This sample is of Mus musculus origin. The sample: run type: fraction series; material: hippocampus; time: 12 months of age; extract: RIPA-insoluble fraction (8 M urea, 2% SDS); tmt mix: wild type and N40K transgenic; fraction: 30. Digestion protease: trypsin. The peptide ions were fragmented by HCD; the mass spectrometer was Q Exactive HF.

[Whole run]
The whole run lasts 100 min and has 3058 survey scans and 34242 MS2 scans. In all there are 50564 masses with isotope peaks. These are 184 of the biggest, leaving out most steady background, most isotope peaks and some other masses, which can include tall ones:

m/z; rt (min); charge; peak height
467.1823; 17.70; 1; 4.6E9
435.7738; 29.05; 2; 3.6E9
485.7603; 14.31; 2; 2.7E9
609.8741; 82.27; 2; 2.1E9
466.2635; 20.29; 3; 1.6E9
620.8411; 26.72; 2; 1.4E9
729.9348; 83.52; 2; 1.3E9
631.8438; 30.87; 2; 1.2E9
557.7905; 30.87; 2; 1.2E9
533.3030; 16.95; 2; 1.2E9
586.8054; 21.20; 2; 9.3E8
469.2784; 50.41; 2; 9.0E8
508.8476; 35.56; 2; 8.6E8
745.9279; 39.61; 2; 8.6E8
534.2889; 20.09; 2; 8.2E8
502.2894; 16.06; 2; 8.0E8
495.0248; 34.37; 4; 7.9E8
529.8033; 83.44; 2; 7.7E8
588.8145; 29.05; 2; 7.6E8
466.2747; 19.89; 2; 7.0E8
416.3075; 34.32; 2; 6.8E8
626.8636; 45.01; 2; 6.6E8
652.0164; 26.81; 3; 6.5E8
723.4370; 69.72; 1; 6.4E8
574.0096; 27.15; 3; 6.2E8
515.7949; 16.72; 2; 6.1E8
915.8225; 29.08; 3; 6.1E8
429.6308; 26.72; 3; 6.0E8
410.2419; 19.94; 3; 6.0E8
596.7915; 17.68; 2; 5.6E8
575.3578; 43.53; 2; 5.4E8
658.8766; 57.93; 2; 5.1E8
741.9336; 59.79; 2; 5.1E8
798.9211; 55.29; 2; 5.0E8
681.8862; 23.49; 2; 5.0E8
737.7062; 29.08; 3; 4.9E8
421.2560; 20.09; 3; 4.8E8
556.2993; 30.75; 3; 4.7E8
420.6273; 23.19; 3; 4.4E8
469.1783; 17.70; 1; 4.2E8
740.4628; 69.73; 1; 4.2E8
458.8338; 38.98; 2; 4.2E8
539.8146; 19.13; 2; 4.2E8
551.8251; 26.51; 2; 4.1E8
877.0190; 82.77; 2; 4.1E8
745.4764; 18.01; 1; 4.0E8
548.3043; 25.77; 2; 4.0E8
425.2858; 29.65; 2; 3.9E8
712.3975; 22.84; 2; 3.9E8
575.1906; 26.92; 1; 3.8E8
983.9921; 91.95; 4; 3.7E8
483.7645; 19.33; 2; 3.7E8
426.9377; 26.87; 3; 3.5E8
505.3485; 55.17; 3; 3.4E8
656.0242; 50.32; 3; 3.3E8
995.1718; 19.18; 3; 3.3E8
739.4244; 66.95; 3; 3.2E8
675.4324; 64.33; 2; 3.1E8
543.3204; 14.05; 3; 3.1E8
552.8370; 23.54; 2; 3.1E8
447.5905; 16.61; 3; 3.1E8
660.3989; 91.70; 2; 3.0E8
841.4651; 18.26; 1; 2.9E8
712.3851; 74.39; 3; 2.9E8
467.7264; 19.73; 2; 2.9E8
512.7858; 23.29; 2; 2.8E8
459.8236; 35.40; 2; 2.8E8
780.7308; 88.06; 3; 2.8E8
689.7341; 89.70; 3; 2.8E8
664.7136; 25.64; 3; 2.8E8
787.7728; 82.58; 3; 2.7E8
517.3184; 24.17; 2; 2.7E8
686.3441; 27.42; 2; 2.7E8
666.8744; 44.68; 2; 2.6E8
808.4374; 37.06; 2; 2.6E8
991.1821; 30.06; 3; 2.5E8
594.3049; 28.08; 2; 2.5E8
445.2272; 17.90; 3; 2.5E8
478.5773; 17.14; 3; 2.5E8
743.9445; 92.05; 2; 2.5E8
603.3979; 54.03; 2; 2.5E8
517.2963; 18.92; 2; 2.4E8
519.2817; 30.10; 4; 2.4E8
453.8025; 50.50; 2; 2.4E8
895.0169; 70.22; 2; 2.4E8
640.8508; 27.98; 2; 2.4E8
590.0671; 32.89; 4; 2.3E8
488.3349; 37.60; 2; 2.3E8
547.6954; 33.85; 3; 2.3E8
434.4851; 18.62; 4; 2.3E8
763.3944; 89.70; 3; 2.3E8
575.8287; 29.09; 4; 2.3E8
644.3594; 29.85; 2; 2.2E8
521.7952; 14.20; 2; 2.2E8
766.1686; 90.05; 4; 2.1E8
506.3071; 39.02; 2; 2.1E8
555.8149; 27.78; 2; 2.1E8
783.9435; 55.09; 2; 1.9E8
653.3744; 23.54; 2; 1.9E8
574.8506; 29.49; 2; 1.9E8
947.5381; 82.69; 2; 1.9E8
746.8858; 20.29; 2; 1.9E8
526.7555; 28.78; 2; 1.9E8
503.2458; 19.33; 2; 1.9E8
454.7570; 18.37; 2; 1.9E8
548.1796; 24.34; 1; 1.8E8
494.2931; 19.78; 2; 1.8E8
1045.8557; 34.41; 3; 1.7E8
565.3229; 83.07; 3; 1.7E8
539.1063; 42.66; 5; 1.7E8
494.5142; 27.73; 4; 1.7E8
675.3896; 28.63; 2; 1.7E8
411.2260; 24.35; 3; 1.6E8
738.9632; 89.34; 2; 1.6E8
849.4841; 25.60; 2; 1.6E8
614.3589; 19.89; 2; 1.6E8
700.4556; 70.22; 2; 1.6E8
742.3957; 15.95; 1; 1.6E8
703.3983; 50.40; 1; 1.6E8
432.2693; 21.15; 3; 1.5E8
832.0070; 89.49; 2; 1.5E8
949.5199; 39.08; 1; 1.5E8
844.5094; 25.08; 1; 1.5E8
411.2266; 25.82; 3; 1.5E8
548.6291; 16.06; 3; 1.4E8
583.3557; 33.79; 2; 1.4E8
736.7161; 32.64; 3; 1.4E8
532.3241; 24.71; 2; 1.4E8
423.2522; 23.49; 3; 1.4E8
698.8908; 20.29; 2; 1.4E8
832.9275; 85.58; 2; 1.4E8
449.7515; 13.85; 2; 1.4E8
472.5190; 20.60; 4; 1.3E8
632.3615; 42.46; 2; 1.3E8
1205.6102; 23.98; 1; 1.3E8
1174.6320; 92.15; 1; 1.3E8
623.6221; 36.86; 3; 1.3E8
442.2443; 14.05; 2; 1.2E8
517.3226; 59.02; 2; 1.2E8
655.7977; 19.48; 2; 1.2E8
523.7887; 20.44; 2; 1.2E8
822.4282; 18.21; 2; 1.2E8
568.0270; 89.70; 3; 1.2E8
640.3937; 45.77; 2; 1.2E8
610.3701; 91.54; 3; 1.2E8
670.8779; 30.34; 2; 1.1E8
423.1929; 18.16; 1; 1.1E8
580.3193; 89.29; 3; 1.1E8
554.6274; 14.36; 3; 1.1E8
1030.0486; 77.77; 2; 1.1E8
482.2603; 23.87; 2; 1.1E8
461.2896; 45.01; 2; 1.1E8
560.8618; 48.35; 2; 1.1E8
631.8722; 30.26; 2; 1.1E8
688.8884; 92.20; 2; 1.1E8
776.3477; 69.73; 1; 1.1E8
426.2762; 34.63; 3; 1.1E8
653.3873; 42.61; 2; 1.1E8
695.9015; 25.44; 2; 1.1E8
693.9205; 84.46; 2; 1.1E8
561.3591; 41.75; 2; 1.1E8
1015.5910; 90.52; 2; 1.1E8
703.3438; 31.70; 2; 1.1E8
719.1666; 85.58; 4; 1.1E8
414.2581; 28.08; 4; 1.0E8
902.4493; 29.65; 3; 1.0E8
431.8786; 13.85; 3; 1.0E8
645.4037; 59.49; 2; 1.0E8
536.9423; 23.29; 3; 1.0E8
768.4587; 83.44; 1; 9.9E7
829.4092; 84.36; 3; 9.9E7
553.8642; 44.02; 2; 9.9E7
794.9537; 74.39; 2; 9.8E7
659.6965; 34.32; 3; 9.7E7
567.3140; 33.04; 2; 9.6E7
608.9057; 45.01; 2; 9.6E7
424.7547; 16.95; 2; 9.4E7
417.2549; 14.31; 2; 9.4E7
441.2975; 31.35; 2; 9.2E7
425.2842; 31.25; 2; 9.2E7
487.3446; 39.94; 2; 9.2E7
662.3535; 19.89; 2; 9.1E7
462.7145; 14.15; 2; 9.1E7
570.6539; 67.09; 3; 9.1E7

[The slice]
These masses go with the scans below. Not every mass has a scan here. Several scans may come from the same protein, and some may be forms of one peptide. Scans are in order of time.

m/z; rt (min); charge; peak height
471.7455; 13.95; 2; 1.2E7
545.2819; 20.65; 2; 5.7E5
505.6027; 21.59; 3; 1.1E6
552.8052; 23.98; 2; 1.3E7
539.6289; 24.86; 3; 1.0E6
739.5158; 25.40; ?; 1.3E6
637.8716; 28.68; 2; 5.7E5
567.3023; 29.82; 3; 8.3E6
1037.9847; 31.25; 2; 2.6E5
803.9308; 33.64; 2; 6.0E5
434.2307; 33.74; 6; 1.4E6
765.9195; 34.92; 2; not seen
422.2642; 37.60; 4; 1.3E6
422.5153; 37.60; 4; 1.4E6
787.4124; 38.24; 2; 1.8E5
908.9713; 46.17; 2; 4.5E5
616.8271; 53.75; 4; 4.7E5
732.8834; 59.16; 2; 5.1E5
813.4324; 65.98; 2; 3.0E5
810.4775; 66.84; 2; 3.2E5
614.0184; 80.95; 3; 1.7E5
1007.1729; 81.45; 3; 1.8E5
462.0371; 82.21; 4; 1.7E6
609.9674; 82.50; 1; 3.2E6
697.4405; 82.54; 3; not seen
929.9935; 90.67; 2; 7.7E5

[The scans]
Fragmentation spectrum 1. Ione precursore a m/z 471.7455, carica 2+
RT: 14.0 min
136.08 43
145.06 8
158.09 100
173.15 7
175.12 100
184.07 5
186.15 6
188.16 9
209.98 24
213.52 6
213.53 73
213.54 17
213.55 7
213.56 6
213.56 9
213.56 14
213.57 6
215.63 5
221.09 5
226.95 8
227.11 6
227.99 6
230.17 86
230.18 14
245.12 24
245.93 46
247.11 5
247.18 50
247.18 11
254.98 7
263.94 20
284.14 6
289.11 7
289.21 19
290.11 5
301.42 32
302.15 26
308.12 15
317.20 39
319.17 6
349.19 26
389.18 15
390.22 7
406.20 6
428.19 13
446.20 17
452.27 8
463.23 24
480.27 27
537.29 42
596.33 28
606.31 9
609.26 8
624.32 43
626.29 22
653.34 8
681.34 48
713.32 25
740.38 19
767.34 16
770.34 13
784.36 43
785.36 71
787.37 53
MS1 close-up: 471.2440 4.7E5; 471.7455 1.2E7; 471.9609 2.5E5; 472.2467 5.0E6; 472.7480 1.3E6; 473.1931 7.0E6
Ions assigned: y1 (175.12) | y1-NH3 (158.09) | cleaved tag (230.17) | b5 (681.34) | b4 (624.32) | imm(Y) (136.08) | b3 (537.29) | b1 (317.20) | a4 (596.33) | b2 (480.27) | y3-NH3 (302.15) | y5 (463.23) | y2-NH3 (245.12) | y6 (626.29) | a1 (289.21) | y5-NH3 (446.20) | internal YGS (308.12) | y4-NH3 (389.18) | b4-H2O (606.31) | internal GS (145.06) | a2 (452.27) | y6-NH3 (609.26) | a5 (653.34) | internal GSGS (289.11) | y4 (406.20) | y3 (319.17) | internal YG (221.09) | internal YGS-H2O (290.11)
Matches: {"[TMT6plex]-SYGSGSR": 0.99}

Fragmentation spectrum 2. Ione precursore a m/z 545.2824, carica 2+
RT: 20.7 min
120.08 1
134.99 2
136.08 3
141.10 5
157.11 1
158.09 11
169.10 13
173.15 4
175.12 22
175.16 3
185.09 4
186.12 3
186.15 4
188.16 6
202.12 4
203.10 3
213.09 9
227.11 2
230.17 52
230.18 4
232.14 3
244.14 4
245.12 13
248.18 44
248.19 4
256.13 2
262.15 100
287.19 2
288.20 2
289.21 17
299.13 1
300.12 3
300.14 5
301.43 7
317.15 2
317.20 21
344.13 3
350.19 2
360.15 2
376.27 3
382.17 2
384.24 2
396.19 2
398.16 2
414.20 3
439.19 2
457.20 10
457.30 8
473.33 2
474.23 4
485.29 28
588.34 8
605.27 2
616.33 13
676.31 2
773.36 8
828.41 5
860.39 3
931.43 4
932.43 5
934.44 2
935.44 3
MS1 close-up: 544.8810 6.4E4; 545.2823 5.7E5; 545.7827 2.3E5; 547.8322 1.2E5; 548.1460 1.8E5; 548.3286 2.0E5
Ions assigned: y2 (262.15) | cleaved tag (230.17) | b3 (485.29) | y1 (175.12) | b1 (317.20) | a1 (289.21) | y2-NH3 (245.12) | b4 (616.33) | internal PA (169.10) | y1-NH3 (158.09) | y4-NH3 (457.20) | internal PD (213.09) | a4 (588.34) | a3 (457.30) | y7 (773.36) | b6 (828.41) | internal PAM (300.14) | internal PA-CO (141.10) | y2-H2O (244.14) | internal PD-CO (185.09) | y4 (474.23) | internal PDS (300.12) | internal MPD (344.13) | y3-NH3 (360.15) | y6 (676.31) | y5 (605.27) | y1-H2O (157.11)
Matches: {"[TMT6plex]-SPAMPDSR": 0.99}

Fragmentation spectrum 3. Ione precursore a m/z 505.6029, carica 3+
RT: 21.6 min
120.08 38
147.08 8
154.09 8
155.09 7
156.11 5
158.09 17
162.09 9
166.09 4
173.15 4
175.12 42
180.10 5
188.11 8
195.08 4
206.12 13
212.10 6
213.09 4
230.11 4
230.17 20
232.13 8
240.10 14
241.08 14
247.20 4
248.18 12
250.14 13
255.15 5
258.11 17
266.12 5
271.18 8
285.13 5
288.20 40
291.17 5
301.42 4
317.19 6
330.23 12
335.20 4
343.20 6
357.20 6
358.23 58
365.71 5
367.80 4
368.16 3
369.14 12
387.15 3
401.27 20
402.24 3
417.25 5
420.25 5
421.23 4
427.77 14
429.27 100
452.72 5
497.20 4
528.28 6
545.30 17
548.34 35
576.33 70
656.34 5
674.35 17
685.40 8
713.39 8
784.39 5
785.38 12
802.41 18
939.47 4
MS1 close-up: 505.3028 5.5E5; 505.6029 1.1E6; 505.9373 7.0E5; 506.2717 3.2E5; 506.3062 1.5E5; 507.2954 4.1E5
Ions assigned: b2 (429.27) | b3 (576.33) | b1 (358.23) | y1 (175.12) | y2 (288.20) | imm(F) (120.08) | a3 (548.34) | a2 (401.27) | cleaved tag (230.17) | y6 (802.41) | internal QE (258.11) | y4 (545.30) | y5 (674.35) | y1-NH3 (158.09) | internal QE-H2O (240.10) | y6-NH3 (785.38) | a1 (330.23) | internal EQE-H2O (369.14) | y2-NH3 (271.18) | b4 (713.39) | a4 (685.40) | y4-NH3 (528.28) | b4²⁺ (357.20) | y3 (417.25) | y5-H2O (656.34) | internal FH (285.13) | y6-H2O (784.39) | internal HQ (266.12) | y7 (939.47) | b5²⁺ (421.23) | internal QE-CO (230.11) | internal EQE (387.15)
Matches: {"[TMT6plex]-QAFHQEQELR": 0.99}

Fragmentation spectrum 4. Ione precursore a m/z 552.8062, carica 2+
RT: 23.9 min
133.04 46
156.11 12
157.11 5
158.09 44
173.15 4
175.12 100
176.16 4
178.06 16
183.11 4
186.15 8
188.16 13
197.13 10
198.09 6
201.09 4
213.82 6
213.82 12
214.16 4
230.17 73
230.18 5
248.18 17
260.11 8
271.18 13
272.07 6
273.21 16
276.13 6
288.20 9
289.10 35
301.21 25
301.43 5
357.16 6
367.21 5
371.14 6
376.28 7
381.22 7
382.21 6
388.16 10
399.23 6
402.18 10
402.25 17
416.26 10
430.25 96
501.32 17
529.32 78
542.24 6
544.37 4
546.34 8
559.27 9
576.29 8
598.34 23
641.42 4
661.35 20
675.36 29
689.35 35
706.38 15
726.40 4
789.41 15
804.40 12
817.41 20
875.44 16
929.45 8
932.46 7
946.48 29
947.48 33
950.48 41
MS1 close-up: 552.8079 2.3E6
Ions assigned: y1 (175.12) | b2 (430.25) | b3 (529.32) | cleaved tag (230.17) | imm(C(cam)) (133.04) | y1-NH3 (158.09) | b4 (689.35) | internal C[Carbamidomethyl]Q (289.10) | y5 (675.36) | b1 (301.21) | a4 (661.35) | b5 (817.41) | a3 (501.32) | a2 (402.25) | a1 (273.21) | a5 (789.41) | y2-NH3 (271.18) | y6 (804.40) | internal VC[Carbamidomethyl]Q (388.16) | y3 (416.26) | internal C[Carbamidomethyl]QL (402.18) | y4-NH3 (559.27) | y2 (288.20) | y4 (576.29) | internal VC[Carbamidomethyl] (260.11) | y3-NH3 (399.23) | y1-H2O (157.11)
Matches: {"[TMT6plex]-AEVC[Carbamidomethyl]QLR": 0.99}

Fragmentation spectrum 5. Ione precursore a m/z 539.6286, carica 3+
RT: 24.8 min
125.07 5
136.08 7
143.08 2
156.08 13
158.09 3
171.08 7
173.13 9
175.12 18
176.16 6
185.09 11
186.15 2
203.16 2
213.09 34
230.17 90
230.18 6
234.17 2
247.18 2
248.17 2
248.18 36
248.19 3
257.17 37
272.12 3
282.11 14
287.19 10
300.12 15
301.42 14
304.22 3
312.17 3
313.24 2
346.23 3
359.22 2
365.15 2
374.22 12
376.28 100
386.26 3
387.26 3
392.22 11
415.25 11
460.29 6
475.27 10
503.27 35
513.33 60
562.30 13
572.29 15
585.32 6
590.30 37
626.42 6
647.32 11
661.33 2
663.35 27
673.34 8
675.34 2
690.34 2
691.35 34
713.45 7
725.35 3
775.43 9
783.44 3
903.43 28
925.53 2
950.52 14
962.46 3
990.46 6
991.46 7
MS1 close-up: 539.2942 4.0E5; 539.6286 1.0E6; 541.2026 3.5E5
Ions assigned: y1 (376.28) | cleaved tag (230.17) | y2 (513.33) | y2²⁺ (257.17) | b4 (590.30) | b3 (503.27) | b5 (691.35) | internal PD (213.09) | b7 (903.43) | a5 (663.35) | internal PDS (300.12) | b4-H2O (572.29) | internal PDS-H2O (282.11) | a4 (562.30) | b2 (374.22) | internal PD-CO (185.09) | b1 (287.19) | a3 (475.27) | b5-H2O (673.34) | y4 (713.45) | b8+i (991.46) | y3 (626.42) | b8 (990.46) | a2 (346.23) | a8 (962.46) | y6 (925.53)
Matches: {"[TMT6plex]-GSESTPDSLHK[TMT6plex] at M+1": 0.99}

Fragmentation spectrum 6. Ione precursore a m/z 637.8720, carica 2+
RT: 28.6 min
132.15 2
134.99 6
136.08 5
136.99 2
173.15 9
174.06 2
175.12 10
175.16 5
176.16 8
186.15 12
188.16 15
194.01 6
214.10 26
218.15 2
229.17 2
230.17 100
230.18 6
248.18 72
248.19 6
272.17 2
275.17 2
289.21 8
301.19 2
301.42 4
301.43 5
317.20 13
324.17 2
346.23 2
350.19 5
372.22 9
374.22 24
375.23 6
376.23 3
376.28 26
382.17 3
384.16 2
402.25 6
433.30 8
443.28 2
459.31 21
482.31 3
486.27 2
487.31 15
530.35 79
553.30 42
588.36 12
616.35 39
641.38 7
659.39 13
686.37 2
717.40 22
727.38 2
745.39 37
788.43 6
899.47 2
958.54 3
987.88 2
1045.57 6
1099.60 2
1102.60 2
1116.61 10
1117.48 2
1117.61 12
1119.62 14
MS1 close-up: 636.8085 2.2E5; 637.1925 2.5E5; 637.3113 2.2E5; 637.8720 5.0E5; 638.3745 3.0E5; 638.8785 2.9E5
Ions assigned: cleaved tag (230.17) | y3 (530.35) | b4 (616.35) | b5 (745.39) | y1 (376.28) | b2 (374.22) | a5 (717.40) | a3 (459.31) | b3 (487.31) | y4 (659.39) | b1 (317.20) | a4 (588.36) | y2 (433.30) | a1 (289.21) | y4-H2O (641.38) | y5 (788.43) | y7 (958.54) | a2 (346.23) | b7 (899.47) | b5-H2O (727.38)
Matches: {"[TMT6plex]-SGLEEPGK[TMT6plex]": 0.99}

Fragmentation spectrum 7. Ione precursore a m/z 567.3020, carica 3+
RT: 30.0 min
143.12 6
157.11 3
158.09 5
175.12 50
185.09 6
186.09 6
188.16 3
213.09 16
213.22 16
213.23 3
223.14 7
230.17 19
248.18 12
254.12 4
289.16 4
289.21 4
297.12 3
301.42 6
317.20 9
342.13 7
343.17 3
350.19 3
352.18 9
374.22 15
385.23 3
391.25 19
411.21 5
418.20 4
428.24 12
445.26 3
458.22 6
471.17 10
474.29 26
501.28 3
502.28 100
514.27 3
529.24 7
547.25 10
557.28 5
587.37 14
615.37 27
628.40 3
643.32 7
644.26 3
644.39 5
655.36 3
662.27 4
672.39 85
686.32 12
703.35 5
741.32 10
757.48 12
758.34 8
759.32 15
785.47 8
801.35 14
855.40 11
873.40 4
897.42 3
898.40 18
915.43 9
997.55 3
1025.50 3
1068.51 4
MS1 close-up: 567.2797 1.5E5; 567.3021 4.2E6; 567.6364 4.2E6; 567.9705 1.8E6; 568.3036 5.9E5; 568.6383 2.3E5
Ions assigned: b3 (502.28) | b5 (672.39) | y1 (175.12) | b4 (615.37) | a3 (474.29) | cleaved tag (230.17) | y7-NH3 (898.40) | internal PD (213.09) | b2 (374.22) | a4 (587.37) | y6-NH3 (801.35) | y5-NH3 (686.32) | a6 (757.48) | y3-NH3 (428.24) | internal PDEE (471.17) | internal PDEENR (741.32) | b1 (317.20) | y5²⁺ (352.18) | y7 (915.43) | b6 (785.47) | internal PDE (342.13) | y3²⁺ (223.14) | internal EENR (529.24) | internal GQ (186.09) | y7²⁺ (458.22) | internal PD-CO (185.09) | y1-NH3 (158.09) | a5 (644.39) | y4-NH3 (557.28) | y5 (703.35) | a1 (289.21) | y9-NH3 (1068.51) | y7-H2O (897.42) | y3 (445.26) | y5-H2O²⁺ (343.17) | b8 (997.55) | b5-NH3 (655.36) | y1-H2O (157.11)
Matches: {"[TMT6plex]-SGQLGLPDEENRR": 0.99}

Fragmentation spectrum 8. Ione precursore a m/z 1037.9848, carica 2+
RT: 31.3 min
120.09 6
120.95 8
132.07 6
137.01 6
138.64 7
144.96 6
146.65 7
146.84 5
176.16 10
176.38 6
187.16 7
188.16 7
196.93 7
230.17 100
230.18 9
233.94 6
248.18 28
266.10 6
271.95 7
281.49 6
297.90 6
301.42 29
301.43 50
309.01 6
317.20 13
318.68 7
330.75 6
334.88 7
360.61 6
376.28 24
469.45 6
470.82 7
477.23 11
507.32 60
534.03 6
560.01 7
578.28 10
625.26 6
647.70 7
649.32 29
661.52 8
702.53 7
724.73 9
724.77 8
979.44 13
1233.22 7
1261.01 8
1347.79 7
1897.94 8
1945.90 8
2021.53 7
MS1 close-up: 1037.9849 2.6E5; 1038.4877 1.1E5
Ions assigned: cleaved tag (230.17) | y2 (507.32) | b4 (649.32) | y1 (376.28) | b1 (317.20) | b7 (979.44) | b2 (477.23) | b3 (578.28)
Matches: {"[TMT6plex]-SC[Carbamidomethyl]TAQSDQGAMSDMK[TMT6plex]": 0.99}

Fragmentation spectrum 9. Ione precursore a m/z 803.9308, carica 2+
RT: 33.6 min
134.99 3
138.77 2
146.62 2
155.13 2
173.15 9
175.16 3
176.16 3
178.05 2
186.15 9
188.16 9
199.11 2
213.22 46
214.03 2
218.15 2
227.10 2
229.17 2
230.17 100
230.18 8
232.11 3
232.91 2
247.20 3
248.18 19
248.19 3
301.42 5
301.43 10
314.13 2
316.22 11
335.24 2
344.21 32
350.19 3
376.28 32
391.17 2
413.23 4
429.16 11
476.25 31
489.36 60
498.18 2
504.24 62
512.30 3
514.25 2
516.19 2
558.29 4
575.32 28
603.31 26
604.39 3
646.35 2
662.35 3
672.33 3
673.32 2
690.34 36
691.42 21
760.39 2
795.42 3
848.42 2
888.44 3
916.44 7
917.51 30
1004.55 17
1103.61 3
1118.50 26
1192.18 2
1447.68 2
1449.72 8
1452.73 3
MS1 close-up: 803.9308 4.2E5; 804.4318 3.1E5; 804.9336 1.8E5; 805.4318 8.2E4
Ions assigned: cleaved tag (230.17) | b2 (504.24) | y2 (489.36) | b4 (690.34) | b1 (344.21) | y1 (376.28) | a2 (476.25) | y6 (917.51) | a3 (575.32) | b3 (603.31) | b8 (1118.50) | y4 (691.42) | y7 (1004.55) | internal PESD (429.16) | a1 (316.22) | b6 (916.44) | a6 (888.44) | a4 (662.35) | y3 (604.39) | y8 (1103.61) | b4-H2O (672.33) | precursor-NH3²⁺ (795.42) | b4-NH3 (673.32) | internal SPE (314.13) | internal PE (227.10) | internal PE-CO (199.11)
Matches: {"[TMT6plex]-NC[Carbamidomethyl]VSPESDIK[TMT6plex]": 0.99}

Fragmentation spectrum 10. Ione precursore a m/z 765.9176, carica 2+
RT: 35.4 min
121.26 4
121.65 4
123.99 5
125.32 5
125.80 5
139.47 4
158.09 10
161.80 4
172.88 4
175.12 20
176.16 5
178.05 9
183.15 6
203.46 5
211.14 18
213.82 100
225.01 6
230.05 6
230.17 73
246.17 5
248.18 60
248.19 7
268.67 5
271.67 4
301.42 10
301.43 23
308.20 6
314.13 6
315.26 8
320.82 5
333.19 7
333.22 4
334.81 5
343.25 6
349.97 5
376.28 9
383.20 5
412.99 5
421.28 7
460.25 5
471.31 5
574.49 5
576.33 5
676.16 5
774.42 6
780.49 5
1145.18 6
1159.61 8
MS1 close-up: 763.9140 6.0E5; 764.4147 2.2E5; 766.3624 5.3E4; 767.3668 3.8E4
Ions assigned: no assignments
Matches: unidentified

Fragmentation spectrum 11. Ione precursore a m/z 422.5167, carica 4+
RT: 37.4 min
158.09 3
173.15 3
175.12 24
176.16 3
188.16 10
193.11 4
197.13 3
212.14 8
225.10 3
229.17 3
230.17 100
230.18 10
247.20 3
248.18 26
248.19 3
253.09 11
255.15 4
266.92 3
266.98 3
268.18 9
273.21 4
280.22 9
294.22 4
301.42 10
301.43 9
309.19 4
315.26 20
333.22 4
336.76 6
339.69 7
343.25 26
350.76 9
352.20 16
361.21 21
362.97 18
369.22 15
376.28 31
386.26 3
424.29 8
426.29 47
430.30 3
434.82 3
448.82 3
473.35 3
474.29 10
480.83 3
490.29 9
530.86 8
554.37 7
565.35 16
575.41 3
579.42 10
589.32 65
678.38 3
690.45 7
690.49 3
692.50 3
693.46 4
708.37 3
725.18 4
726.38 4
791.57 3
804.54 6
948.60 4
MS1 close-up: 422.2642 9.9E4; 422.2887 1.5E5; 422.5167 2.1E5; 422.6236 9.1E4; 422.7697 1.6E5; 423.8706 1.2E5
Ions assigned: cleaved tag (230.17) | b3 (589.32) | y1 (376.28) | b1 (361.21) | b2 (474.29) | y3²⁺ (424.29) | a1 (333.22) | b4 (726.38) | b4-H2O (708.37) | y4²⁺ (480.83)
Matches: {"[TMT6plex]-MLDHLNK[TMT6plex]K[TMT6plex] at M+1": 0.99}

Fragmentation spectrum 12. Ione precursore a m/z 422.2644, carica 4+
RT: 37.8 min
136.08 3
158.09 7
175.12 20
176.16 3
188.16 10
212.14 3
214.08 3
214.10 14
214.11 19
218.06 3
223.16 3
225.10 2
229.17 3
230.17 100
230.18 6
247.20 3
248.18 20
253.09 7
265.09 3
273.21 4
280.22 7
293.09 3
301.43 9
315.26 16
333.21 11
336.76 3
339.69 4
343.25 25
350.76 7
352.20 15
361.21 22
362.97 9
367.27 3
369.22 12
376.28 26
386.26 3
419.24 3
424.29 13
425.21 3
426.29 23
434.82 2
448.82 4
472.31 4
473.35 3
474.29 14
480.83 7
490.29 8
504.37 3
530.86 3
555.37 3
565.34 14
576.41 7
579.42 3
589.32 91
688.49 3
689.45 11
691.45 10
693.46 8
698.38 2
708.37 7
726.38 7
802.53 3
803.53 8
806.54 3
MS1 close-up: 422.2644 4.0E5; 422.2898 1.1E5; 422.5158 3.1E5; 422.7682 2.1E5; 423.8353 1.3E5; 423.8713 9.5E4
Ions assigned: cleaved tag (230.17) | b3 (589.32) | y1 (376.28) | b1 (361.21) | b2 (474.29) | y3²⁺ (424.29) | a1 (333.21) | b4 (726.38) | y4²⁺ (480.83) | b4-H2O (708.37) | y2²⁺ (367.27) | a4 (698.38)
Matches: {"[TMT6plex]-MLDHLNK[TMT6plex]K[TMT6plex]": 0.99}

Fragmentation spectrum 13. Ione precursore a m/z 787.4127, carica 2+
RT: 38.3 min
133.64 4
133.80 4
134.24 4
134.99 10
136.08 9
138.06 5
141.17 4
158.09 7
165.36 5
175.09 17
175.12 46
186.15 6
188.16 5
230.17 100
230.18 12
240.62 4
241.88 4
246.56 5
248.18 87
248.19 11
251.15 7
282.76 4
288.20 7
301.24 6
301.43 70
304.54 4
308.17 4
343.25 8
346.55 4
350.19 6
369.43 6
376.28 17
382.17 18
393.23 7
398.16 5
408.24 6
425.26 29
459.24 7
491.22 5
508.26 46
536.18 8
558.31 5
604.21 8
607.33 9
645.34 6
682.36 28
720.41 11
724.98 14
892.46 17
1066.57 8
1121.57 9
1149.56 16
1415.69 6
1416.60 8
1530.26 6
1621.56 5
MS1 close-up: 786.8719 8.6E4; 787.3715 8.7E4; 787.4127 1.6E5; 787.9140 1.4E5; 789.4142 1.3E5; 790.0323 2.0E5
Ions assigned: cleaved tag (230.17) | b2 (508.26) | y1 (175.12) | y3 (425.26) | y5 (682.36) | b6 (892.46) | b8 (1149.56) | b4 (720.41) | a8 (1121.57) | b3 (607.33) | imm(Y) (136.08) | y9 (1066.57) | b1 (393.23) | y1-NH3 (158.09) | y2 (288.20) | y3-NH3 (408.24)
Matches: {"[TMT6plex]-YDVIGDQEHLR": 0.99}

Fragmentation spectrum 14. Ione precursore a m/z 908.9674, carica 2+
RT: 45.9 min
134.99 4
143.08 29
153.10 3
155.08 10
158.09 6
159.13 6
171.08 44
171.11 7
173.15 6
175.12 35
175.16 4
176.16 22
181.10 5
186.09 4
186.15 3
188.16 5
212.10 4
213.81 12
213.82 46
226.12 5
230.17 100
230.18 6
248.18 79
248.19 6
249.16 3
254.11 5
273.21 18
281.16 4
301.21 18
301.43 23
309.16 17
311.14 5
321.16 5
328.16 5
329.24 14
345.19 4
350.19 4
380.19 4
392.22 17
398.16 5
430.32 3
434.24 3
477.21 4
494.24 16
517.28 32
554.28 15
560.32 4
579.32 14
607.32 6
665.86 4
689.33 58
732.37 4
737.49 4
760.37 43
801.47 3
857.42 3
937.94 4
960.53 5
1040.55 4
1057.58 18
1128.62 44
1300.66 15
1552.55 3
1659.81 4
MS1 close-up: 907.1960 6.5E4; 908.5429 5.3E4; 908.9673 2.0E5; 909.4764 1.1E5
Ions assigned: cleaved tag (230.17) | b5 (689.33) | y10 (1128.62) | b6 (760.37) | y1 (175.12) | b3 (517.28) | a1 (273.21) | y9 (1057.58) | b1 (301.21) | internal PPN (309.16) | internal PPNAN (494.24) | y12 (1300.66) | internal PPNANI (607.32) | y1-NH3 (158.09) | y2-NH3 (321.16) | y8 (960.53) | y9-NH3 (1040.55) | a6 (732.37) | internal APPN (380.19) | b7 (857.42) | y3-NH3 (434.24)
Matches: {"[TMT6plex]-ATDGDAPPNANILYR": 0.65}

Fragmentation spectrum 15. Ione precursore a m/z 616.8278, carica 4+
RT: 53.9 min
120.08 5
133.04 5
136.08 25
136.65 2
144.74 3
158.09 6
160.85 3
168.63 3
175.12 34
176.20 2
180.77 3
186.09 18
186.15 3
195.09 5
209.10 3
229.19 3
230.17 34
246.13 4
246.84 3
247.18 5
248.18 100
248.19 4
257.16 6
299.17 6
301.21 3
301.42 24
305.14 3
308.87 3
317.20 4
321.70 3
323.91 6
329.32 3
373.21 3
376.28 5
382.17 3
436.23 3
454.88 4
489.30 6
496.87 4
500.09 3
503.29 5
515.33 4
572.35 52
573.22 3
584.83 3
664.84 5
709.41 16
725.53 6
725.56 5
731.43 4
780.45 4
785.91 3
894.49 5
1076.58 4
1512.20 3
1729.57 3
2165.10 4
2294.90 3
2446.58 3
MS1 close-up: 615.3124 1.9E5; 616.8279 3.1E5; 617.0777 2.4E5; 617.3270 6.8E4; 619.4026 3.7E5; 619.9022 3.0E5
Ions assigned: no assignments
Matches: unknown

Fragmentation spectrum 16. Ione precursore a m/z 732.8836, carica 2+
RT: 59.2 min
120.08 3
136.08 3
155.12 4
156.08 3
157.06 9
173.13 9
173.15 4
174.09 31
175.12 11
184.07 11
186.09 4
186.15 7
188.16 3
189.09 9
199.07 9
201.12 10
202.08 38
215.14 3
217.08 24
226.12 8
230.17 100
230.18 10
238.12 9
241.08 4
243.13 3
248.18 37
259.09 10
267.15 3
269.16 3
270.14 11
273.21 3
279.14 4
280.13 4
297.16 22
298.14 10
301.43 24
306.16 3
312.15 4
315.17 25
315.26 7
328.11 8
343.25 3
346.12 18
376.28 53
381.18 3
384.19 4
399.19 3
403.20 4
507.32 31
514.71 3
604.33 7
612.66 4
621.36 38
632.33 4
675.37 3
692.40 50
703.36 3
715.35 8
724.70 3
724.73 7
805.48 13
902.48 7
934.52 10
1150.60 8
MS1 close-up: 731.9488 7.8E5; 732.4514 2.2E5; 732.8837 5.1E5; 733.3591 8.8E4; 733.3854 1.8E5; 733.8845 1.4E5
Ions assigned: cleaved tag (230.17) | y1 (376.28) | y4 (692.40) | y3 (621.36) | b2 (202.08) | y2 (507.32) | a2 (174.09) | b3 (315.17) | internal SE (217.08) | b3-H2O (297.16) | internal SEE (346.12) | y5 (805.48) | b2-H2O (184.07) | internal EE (259.09) | y6 (934.52) | b3-NH3 (298.14) | internal SL (201.12) | internal SE-CO (189.09) | internal SE-H2O (199.07) | internal SL-CO (173.13) | y8 (1150.60) | internal SEE-H2O (328.11) | y3-NH3 (604.33) | internal EE-H2O (241.08) | internal AN (186.09) | b4-H2O (384.19) | internal EI-CO (215.14) | y4-NH3 (675.37) | internal EI (243.13)
Matches: {"NSLSEEIANMK[TMT6plex]": 0.99}

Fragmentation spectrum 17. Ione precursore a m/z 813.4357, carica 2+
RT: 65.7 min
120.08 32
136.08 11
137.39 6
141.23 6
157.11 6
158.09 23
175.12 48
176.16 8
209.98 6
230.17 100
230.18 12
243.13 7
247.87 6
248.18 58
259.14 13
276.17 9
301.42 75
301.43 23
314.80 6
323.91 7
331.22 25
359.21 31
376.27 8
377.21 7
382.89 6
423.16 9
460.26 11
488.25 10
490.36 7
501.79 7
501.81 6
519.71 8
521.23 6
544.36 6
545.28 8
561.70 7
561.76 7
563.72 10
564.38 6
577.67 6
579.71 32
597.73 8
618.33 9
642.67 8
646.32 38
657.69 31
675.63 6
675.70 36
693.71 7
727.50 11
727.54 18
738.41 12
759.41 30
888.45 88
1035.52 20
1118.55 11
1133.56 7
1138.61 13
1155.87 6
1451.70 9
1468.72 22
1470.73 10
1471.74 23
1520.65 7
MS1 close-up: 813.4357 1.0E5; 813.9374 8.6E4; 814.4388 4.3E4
Ions assigned: cleaved tag (230.17) | b6 (888.45) | y1 (175.12) | b4 (646.32) | imm(F) (120.08) | b1 (359.21) | b5 (759.41) | a1 (331.22) | y1-NH3 (158.09) | b7 (1035.52) | y2-NH3 (259.14) | y10 (1138.61) | y6 (738.41) | b8-H2O (1118.55) | a2 (460.26) | b2 (488.25) | a4 (618.33) | y2 (276.17) | b3 (545.28) | y3 (377.21) | y1-H2O (157.11)
Matches: {"[TMT6plex]-EEGTLEFTLTTR": 0.99}

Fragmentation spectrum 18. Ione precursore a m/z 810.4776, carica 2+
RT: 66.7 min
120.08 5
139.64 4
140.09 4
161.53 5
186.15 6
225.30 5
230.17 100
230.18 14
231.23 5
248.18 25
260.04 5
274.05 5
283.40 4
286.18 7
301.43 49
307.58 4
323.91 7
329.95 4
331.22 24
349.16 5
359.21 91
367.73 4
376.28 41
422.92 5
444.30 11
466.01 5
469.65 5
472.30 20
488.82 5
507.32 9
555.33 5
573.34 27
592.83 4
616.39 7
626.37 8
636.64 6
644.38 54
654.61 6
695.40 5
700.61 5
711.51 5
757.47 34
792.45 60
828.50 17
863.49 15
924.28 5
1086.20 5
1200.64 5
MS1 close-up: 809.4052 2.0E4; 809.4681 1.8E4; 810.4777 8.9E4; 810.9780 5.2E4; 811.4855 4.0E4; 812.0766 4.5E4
Ions assigned: cleaved tag (230.17) | b1 (359.21) | y5 (792.45) | b4 (644.38) | y1 (376.28) | b5 (757.47) | b3 (573.34) | a1 (331.22) | b2 (472.30) | b6 (828.50) | y6 (863.49) | a2 (444.30) | y2 (507.32) | b4-H2O (626.37) | internal ITA (286.18) | a4 (616.39) | y4 (695.40) | b3-H2O (555.33)
Matches: {"[TMT6plex]-EITALAPSTMK[TMT6plex]": 0.99}

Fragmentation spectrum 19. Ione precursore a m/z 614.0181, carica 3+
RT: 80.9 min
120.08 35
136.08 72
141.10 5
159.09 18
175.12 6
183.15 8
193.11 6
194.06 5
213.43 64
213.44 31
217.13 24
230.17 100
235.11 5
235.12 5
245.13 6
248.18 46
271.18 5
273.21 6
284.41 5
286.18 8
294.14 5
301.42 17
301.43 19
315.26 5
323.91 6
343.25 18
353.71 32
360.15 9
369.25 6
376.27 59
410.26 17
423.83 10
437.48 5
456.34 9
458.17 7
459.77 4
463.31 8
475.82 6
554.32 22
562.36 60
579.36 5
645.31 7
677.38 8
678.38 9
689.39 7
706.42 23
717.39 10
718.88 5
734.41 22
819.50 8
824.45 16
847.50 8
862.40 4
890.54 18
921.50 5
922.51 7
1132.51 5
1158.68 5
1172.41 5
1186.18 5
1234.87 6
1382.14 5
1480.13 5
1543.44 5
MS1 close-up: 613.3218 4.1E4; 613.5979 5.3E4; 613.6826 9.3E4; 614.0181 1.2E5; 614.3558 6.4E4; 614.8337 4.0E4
Ions assigned: cleaved tag (230.17) | imm(Y) (136.08) | y2 (562.36) | y1 (376.27) | imm(F) (120.08) | a4 (706.42) | b4 (734.41) | b3-NH3 (554.32) | imm(W) (159.09) | y4 (824.45) | b4-NH3 (717.39) | y3+i (678.38) | internal PFD (360.15) | y3 (677.38) | b3²⁺ (286.18) | b5 (847.50) | a5 (819.50) | y5+i (922.51) | y5 (921.50) | y10-NH3²⁺ (718.88) | b6²⁺ (459.77)
Matches: {"[TMT6plex]-RANYLAPFDWK[TMT6plex] at M+1": 0.99}

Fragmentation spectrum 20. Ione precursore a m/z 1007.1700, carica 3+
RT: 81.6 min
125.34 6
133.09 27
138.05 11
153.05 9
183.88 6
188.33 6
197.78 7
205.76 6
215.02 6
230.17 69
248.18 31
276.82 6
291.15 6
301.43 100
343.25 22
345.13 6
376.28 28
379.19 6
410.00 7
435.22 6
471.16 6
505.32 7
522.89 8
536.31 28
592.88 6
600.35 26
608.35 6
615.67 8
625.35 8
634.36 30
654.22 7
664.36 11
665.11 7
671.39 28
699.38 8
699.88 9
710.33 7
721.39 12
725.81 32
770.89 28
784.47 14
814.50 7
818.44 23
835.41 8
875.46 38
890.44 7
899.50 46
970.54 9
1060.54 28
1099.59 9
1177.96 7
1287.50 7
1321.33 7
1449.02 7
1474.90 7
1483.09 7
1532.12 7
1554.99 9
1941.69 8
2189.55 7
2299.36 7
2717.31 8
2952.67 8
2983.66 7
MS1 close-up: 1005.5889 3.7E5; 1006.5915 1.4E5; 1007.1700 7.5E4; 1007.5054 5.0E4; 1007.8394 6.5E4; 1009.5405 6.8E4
Ions assigned: cleaved tag (230.17) | b6 (899.50) | y7 (875.46) | y1 (376.28) | y10 (1060.54) | y2 (536.31) | b4 (671.39) | b3 (600.35) | y6 (818.44) | b1 (343.25) | b5 (784.47) | y5 (721.39) | y4 (664.36) | b8 (1099.59) | b7 (970.54)
Matches: {"[TMT6plex]-LQEALDAEM[Oxidation]LEDEAGVGGAGPGGAC[Carbamidomethyl]K[TMT6plex]": 0.90}

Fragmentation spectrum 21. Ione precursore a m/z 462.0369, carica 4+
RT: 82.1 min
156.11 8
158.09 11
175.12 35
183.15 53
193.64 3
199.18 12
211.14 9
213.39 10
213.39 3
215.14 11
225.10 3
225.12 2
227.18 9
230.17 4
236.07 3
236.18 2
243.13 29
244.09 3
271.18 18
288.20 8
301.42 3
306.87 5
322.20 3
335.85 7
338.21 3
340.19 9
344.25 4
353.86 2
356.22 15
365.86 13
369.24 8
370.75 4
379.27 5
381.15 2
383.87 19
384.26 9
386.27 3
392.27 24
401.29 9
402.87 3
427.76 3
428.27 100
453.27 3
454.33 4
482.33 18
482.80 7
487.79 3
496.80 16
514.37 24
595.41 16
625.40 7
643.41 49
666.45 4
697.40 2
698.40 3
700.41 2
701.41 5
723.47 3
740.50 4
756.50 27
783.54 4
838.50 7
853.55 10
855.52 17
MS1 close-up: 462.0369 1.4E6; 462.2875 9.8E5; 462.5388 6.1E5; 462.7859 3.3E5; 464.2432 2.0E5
Ions assigned: b6²⁺ (428.27) | internal PI-CO (183.15) | y5 (643.41) | y1 (175.12) | internal IE (243.13) | y6 (756.50) | y4 (514.37) | y2-NH3 (271.18) | b2-NH3 (482.33) | b6 (855.52) | b7²⁺ (496.80) | b3-NH3 (595.41) | internal IEL (356.22) | internal LL-CO (199.18) | y1-NH3 (158.09) | internal IE-CO (215.14) | y7 (853.55) | internal LL (227.18) | internal PI (211.14) | y3 (401.29) | internal PIE (340.19) | y3-NH3 (384.26) | y2 (288.20) | y5-H2O (625.40) | b6-NH3 (838.50) | b4-NH3 (666.45) | cleaved tag (230.17) | b5 (740.50) | b5²⁺ (370.75) | internal AGD (244.09) | b1 (386.27) | internal IEL-H2O (338.21) | b7-H2O²⁺ (487.79) | b5-NH3 (723.47) | internal PIEL (453.27) | b1²⁺ (193.64) | internal AGDH (381.15) | internal IE-H2O (225.12)
Matches: {"[TMT6plex]-RLLAGDHPIELLLR": 0.99}

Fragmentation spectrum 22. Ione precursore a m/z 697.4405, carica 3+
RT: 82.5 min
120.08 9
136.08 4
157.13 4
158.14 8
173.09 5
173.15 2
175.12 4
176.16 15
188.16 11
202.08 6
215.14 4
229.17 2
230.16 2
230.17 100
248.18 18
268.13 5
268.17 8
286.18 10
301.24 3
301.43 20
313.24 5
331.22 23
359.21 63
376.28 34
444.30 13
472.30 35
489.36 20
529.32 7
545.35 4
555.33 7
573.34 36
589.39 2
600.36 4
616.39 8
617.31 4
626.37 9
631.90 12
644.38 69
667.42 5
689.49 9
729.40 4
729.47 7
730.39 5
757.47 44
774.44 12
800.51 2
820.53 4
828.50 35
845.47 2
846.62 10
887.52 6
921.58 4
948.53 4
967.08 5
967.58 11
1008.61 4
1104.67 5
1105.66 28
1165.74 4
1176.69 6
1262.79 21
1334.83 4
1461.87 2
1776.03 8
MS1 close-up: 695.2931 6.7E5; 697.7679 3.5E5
Against scan 18, this peptide measures about 470.36 Da heavier. Shared peaks include that scan's b1, b2, b3, b4, b5, b6 and y1. Shifted by that mass: scan 18's y4 to 1165.74 (y6 here), y5 to 1262.79 (y7 here).
Ions assigned: cleaved tag (230.17) | b4 (644.38) | b1 (359.21) | b5 (757.47) | b3 (573.34) | b6 (828.50) | b2 (472.30) | y1 (376.28) | a1 (331.22) | y7 (1262.79) | y2 (489.36) | a2 (444.30) | y7²⁺ (631.90) | internal PSTMK[TMT6plex] (774.44) | y3 (846.62) | internal ITA (286.18) | b4-H2O (626.37) | internal ITA-H2O (268.17) | a4 (616.39) | a5 (729.47) | b3-H2O (555.33) | internal PSTMK[TMT6plex]I (887.52) | internal TA (173.09) | y8²⁺ (667.42) | a3 (545.35) | internal IT (215.14) | y6 (1165.74) | a6 (800.51)
Matches: {"[TMT6plex]-EITALAPSTMK[TMT6plex]IK[TMT6plex]": 0.90}

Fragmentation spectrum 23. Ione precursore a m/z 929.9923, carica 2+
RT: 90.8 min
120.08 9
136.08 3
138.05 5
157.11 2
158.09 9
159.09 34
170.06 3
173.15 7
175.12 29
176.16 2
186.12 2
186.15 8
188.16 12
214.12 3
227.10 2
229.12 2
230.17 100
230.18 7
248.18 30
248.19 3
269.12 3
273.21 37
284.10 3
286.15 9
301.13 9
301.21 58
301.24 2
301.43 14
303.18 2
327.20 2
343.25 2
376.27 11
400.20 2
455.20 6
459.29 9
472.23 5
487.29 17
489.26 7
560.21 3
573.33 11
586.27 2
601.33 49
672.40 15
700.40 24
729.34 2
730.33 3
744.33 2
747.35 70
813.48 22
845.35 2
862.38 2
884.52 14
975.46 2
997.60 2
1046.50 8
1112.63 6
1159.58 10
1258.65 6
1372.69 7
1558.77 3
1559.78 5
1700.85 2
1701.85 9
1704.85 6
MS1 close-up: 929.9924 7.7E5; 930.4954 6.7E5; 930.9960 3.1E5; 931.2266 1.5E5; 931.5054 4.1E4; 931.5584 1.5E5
Ions assigned: cleaved tag (230.17) | y6 (747.35) | b1 (301.21) | b3 (601.33) | a1 (273.21) | imm(W) (159.09) | y1 (175.12) | b4 (700.40) | b5 (813.48) | b2 (487.29) | a4 (672.40) | b6 (884.52) | a3 (573.33) | y10 (1159.58) | y2-NH3 (286.15) | a2 (459.29) | y1-NH3 (158.09) | internal WN (301.13) | y9 (1046.50) | y3 (489.26) | y12 (1372.69) | b8 (1112.63) | y11 (1258.65) | y3-NH3 (472.23) | y13+i (1559.78) | y13 (1558.77) | y6-NH3 (730.33) | internal NV (214.12) | internal LD (229.12) | y6-H2O (729.34) | y7-NH3 (845.35) | internal WNV (400.20) | internal NV-CO (186.12) | y1-H2O (157.11) | b7 (997.60) | y2 (303.18) | internal NVL (327.20) | y7 (862.38) | y4-NH3 (586.27) | y8 (975.46)
Matches: {"[TMT6plex]-AWNVLALDGSNWQR": 0.99}

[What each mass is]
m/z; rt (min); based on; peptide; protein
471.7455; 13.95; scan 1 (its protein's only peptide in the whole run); [TMT6plex]-SYGSGSR; Cpsf6 (rests on one peptide)
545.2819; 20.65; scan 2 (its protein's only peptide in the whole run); [TMT6plex]-SPAMPDSR; Rimbp2 (rests on one peptide)
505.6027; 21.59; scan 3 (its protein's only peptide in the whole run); [TMT6plex]-QAFHQEQELR; Ccdc40 (rests on one peptide)
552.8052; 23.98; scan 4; [TMT6plex]-AEVC[Carbamidomethyl]QLR; Ppfia3
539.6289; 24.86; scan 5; [TMT6plex]-GSESTPDSLHK[TMT6plex] at M+1; Ppfia3
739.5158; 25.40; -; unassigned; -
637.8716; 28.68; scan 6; [TMT6plex]-SGLEEPGK[TMT6plex]; Ppfia3
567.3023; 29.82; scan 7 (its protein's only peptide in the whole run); [TMT6plex]-SGQLGLPDEENRR; Scg2 (rests on one peptide)
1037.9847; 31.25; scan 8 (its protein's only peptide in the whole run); [TMT6plex]-SC[Carbamidomethyl]TAQSDQGAMSDMK[TMT6plex]; Reck (rests on one peptide)
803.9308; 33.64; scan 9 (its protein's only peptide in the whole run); [TMT6plex]-NC[Carbamidomethyl]VSPESDIK[TMT6plex]; Slc22a23 (rests on one peptide)
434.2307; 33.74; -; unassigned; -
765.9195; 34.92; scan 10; unassigned; -
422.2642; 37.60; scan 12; [TMT6plex]-MLDHLNK[TMT6plex]K[TMT6plex]; Ppfia3
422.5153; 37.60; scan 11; [TMT6plex]-MLDHLNK[TMT6plex]K[TMT6plex] at M+1; Ppfia3
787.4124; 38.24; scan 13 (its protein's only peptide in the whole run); [TMT6plex]-YDVIGDQEHLR; Rap1gap (rests on one peptide)
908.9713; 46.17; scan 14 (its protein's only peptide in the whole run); [TMT6plex]-ATDGDAPPNANILYR (uncertain); Celsr2, if the peptide is right (rests on one peptide)
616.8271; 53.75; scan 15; unassigned; -
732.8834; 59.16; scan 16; NSLSEEIANMK[TMT6plex]; Ppfia3
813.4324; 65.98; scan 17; [TMT6plex]-EEGTLEFTLTTR; Cspg4
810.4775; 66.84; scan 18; [TMT6plex]-EITALAPSTMK[TMT6plex]; Actb (or a close relative)
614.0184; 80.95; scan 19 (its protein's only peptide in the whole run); [TMT6plex]-RANYLAPFDWK[TMT6plex] at M+1; Bbs4 (rests on one peptide)
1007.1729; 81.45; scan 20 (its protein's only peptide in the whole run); [TMT6plex]-LQEALDAEM[Oxidation]LEDEAGVGGAGPGGAC[Carbamidomethyl]K[TMT6plex]; Hnrnpul2 (rests on one peptide)
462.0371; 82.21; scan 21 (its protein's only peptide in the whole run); [TMT6plex]-RLLAGDHPIELLLR; Sparcl1 (rests on one peptide)
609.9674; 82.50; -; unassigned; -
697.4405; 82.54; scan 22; [TMT6plex]-EITALAPSTMK[TMT6plex]IK[TMT6plex]; Actb (or a close relative)
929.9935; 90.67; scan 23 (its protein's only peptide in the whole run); [TMT6plex]-AWNVLALDGSNWQR; Fbxl20 (rests on one peptide)

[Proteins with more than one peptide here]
- Scans 4, 5, 6, 11, 12 and 16: 5 peptides of Liprin-alpha-3 (Ppfia3, P60469). These scans cover residues 207-214, 247-253, 460-470, 746-756 and 983-990 of its 1194 residues.
- Scans 18 and 22: 2 peptides of Actin, cytoplasmic 1 (Actb, P60710). These scans cover residues 316-328 of its 375 residues. Each could also come from a close relative.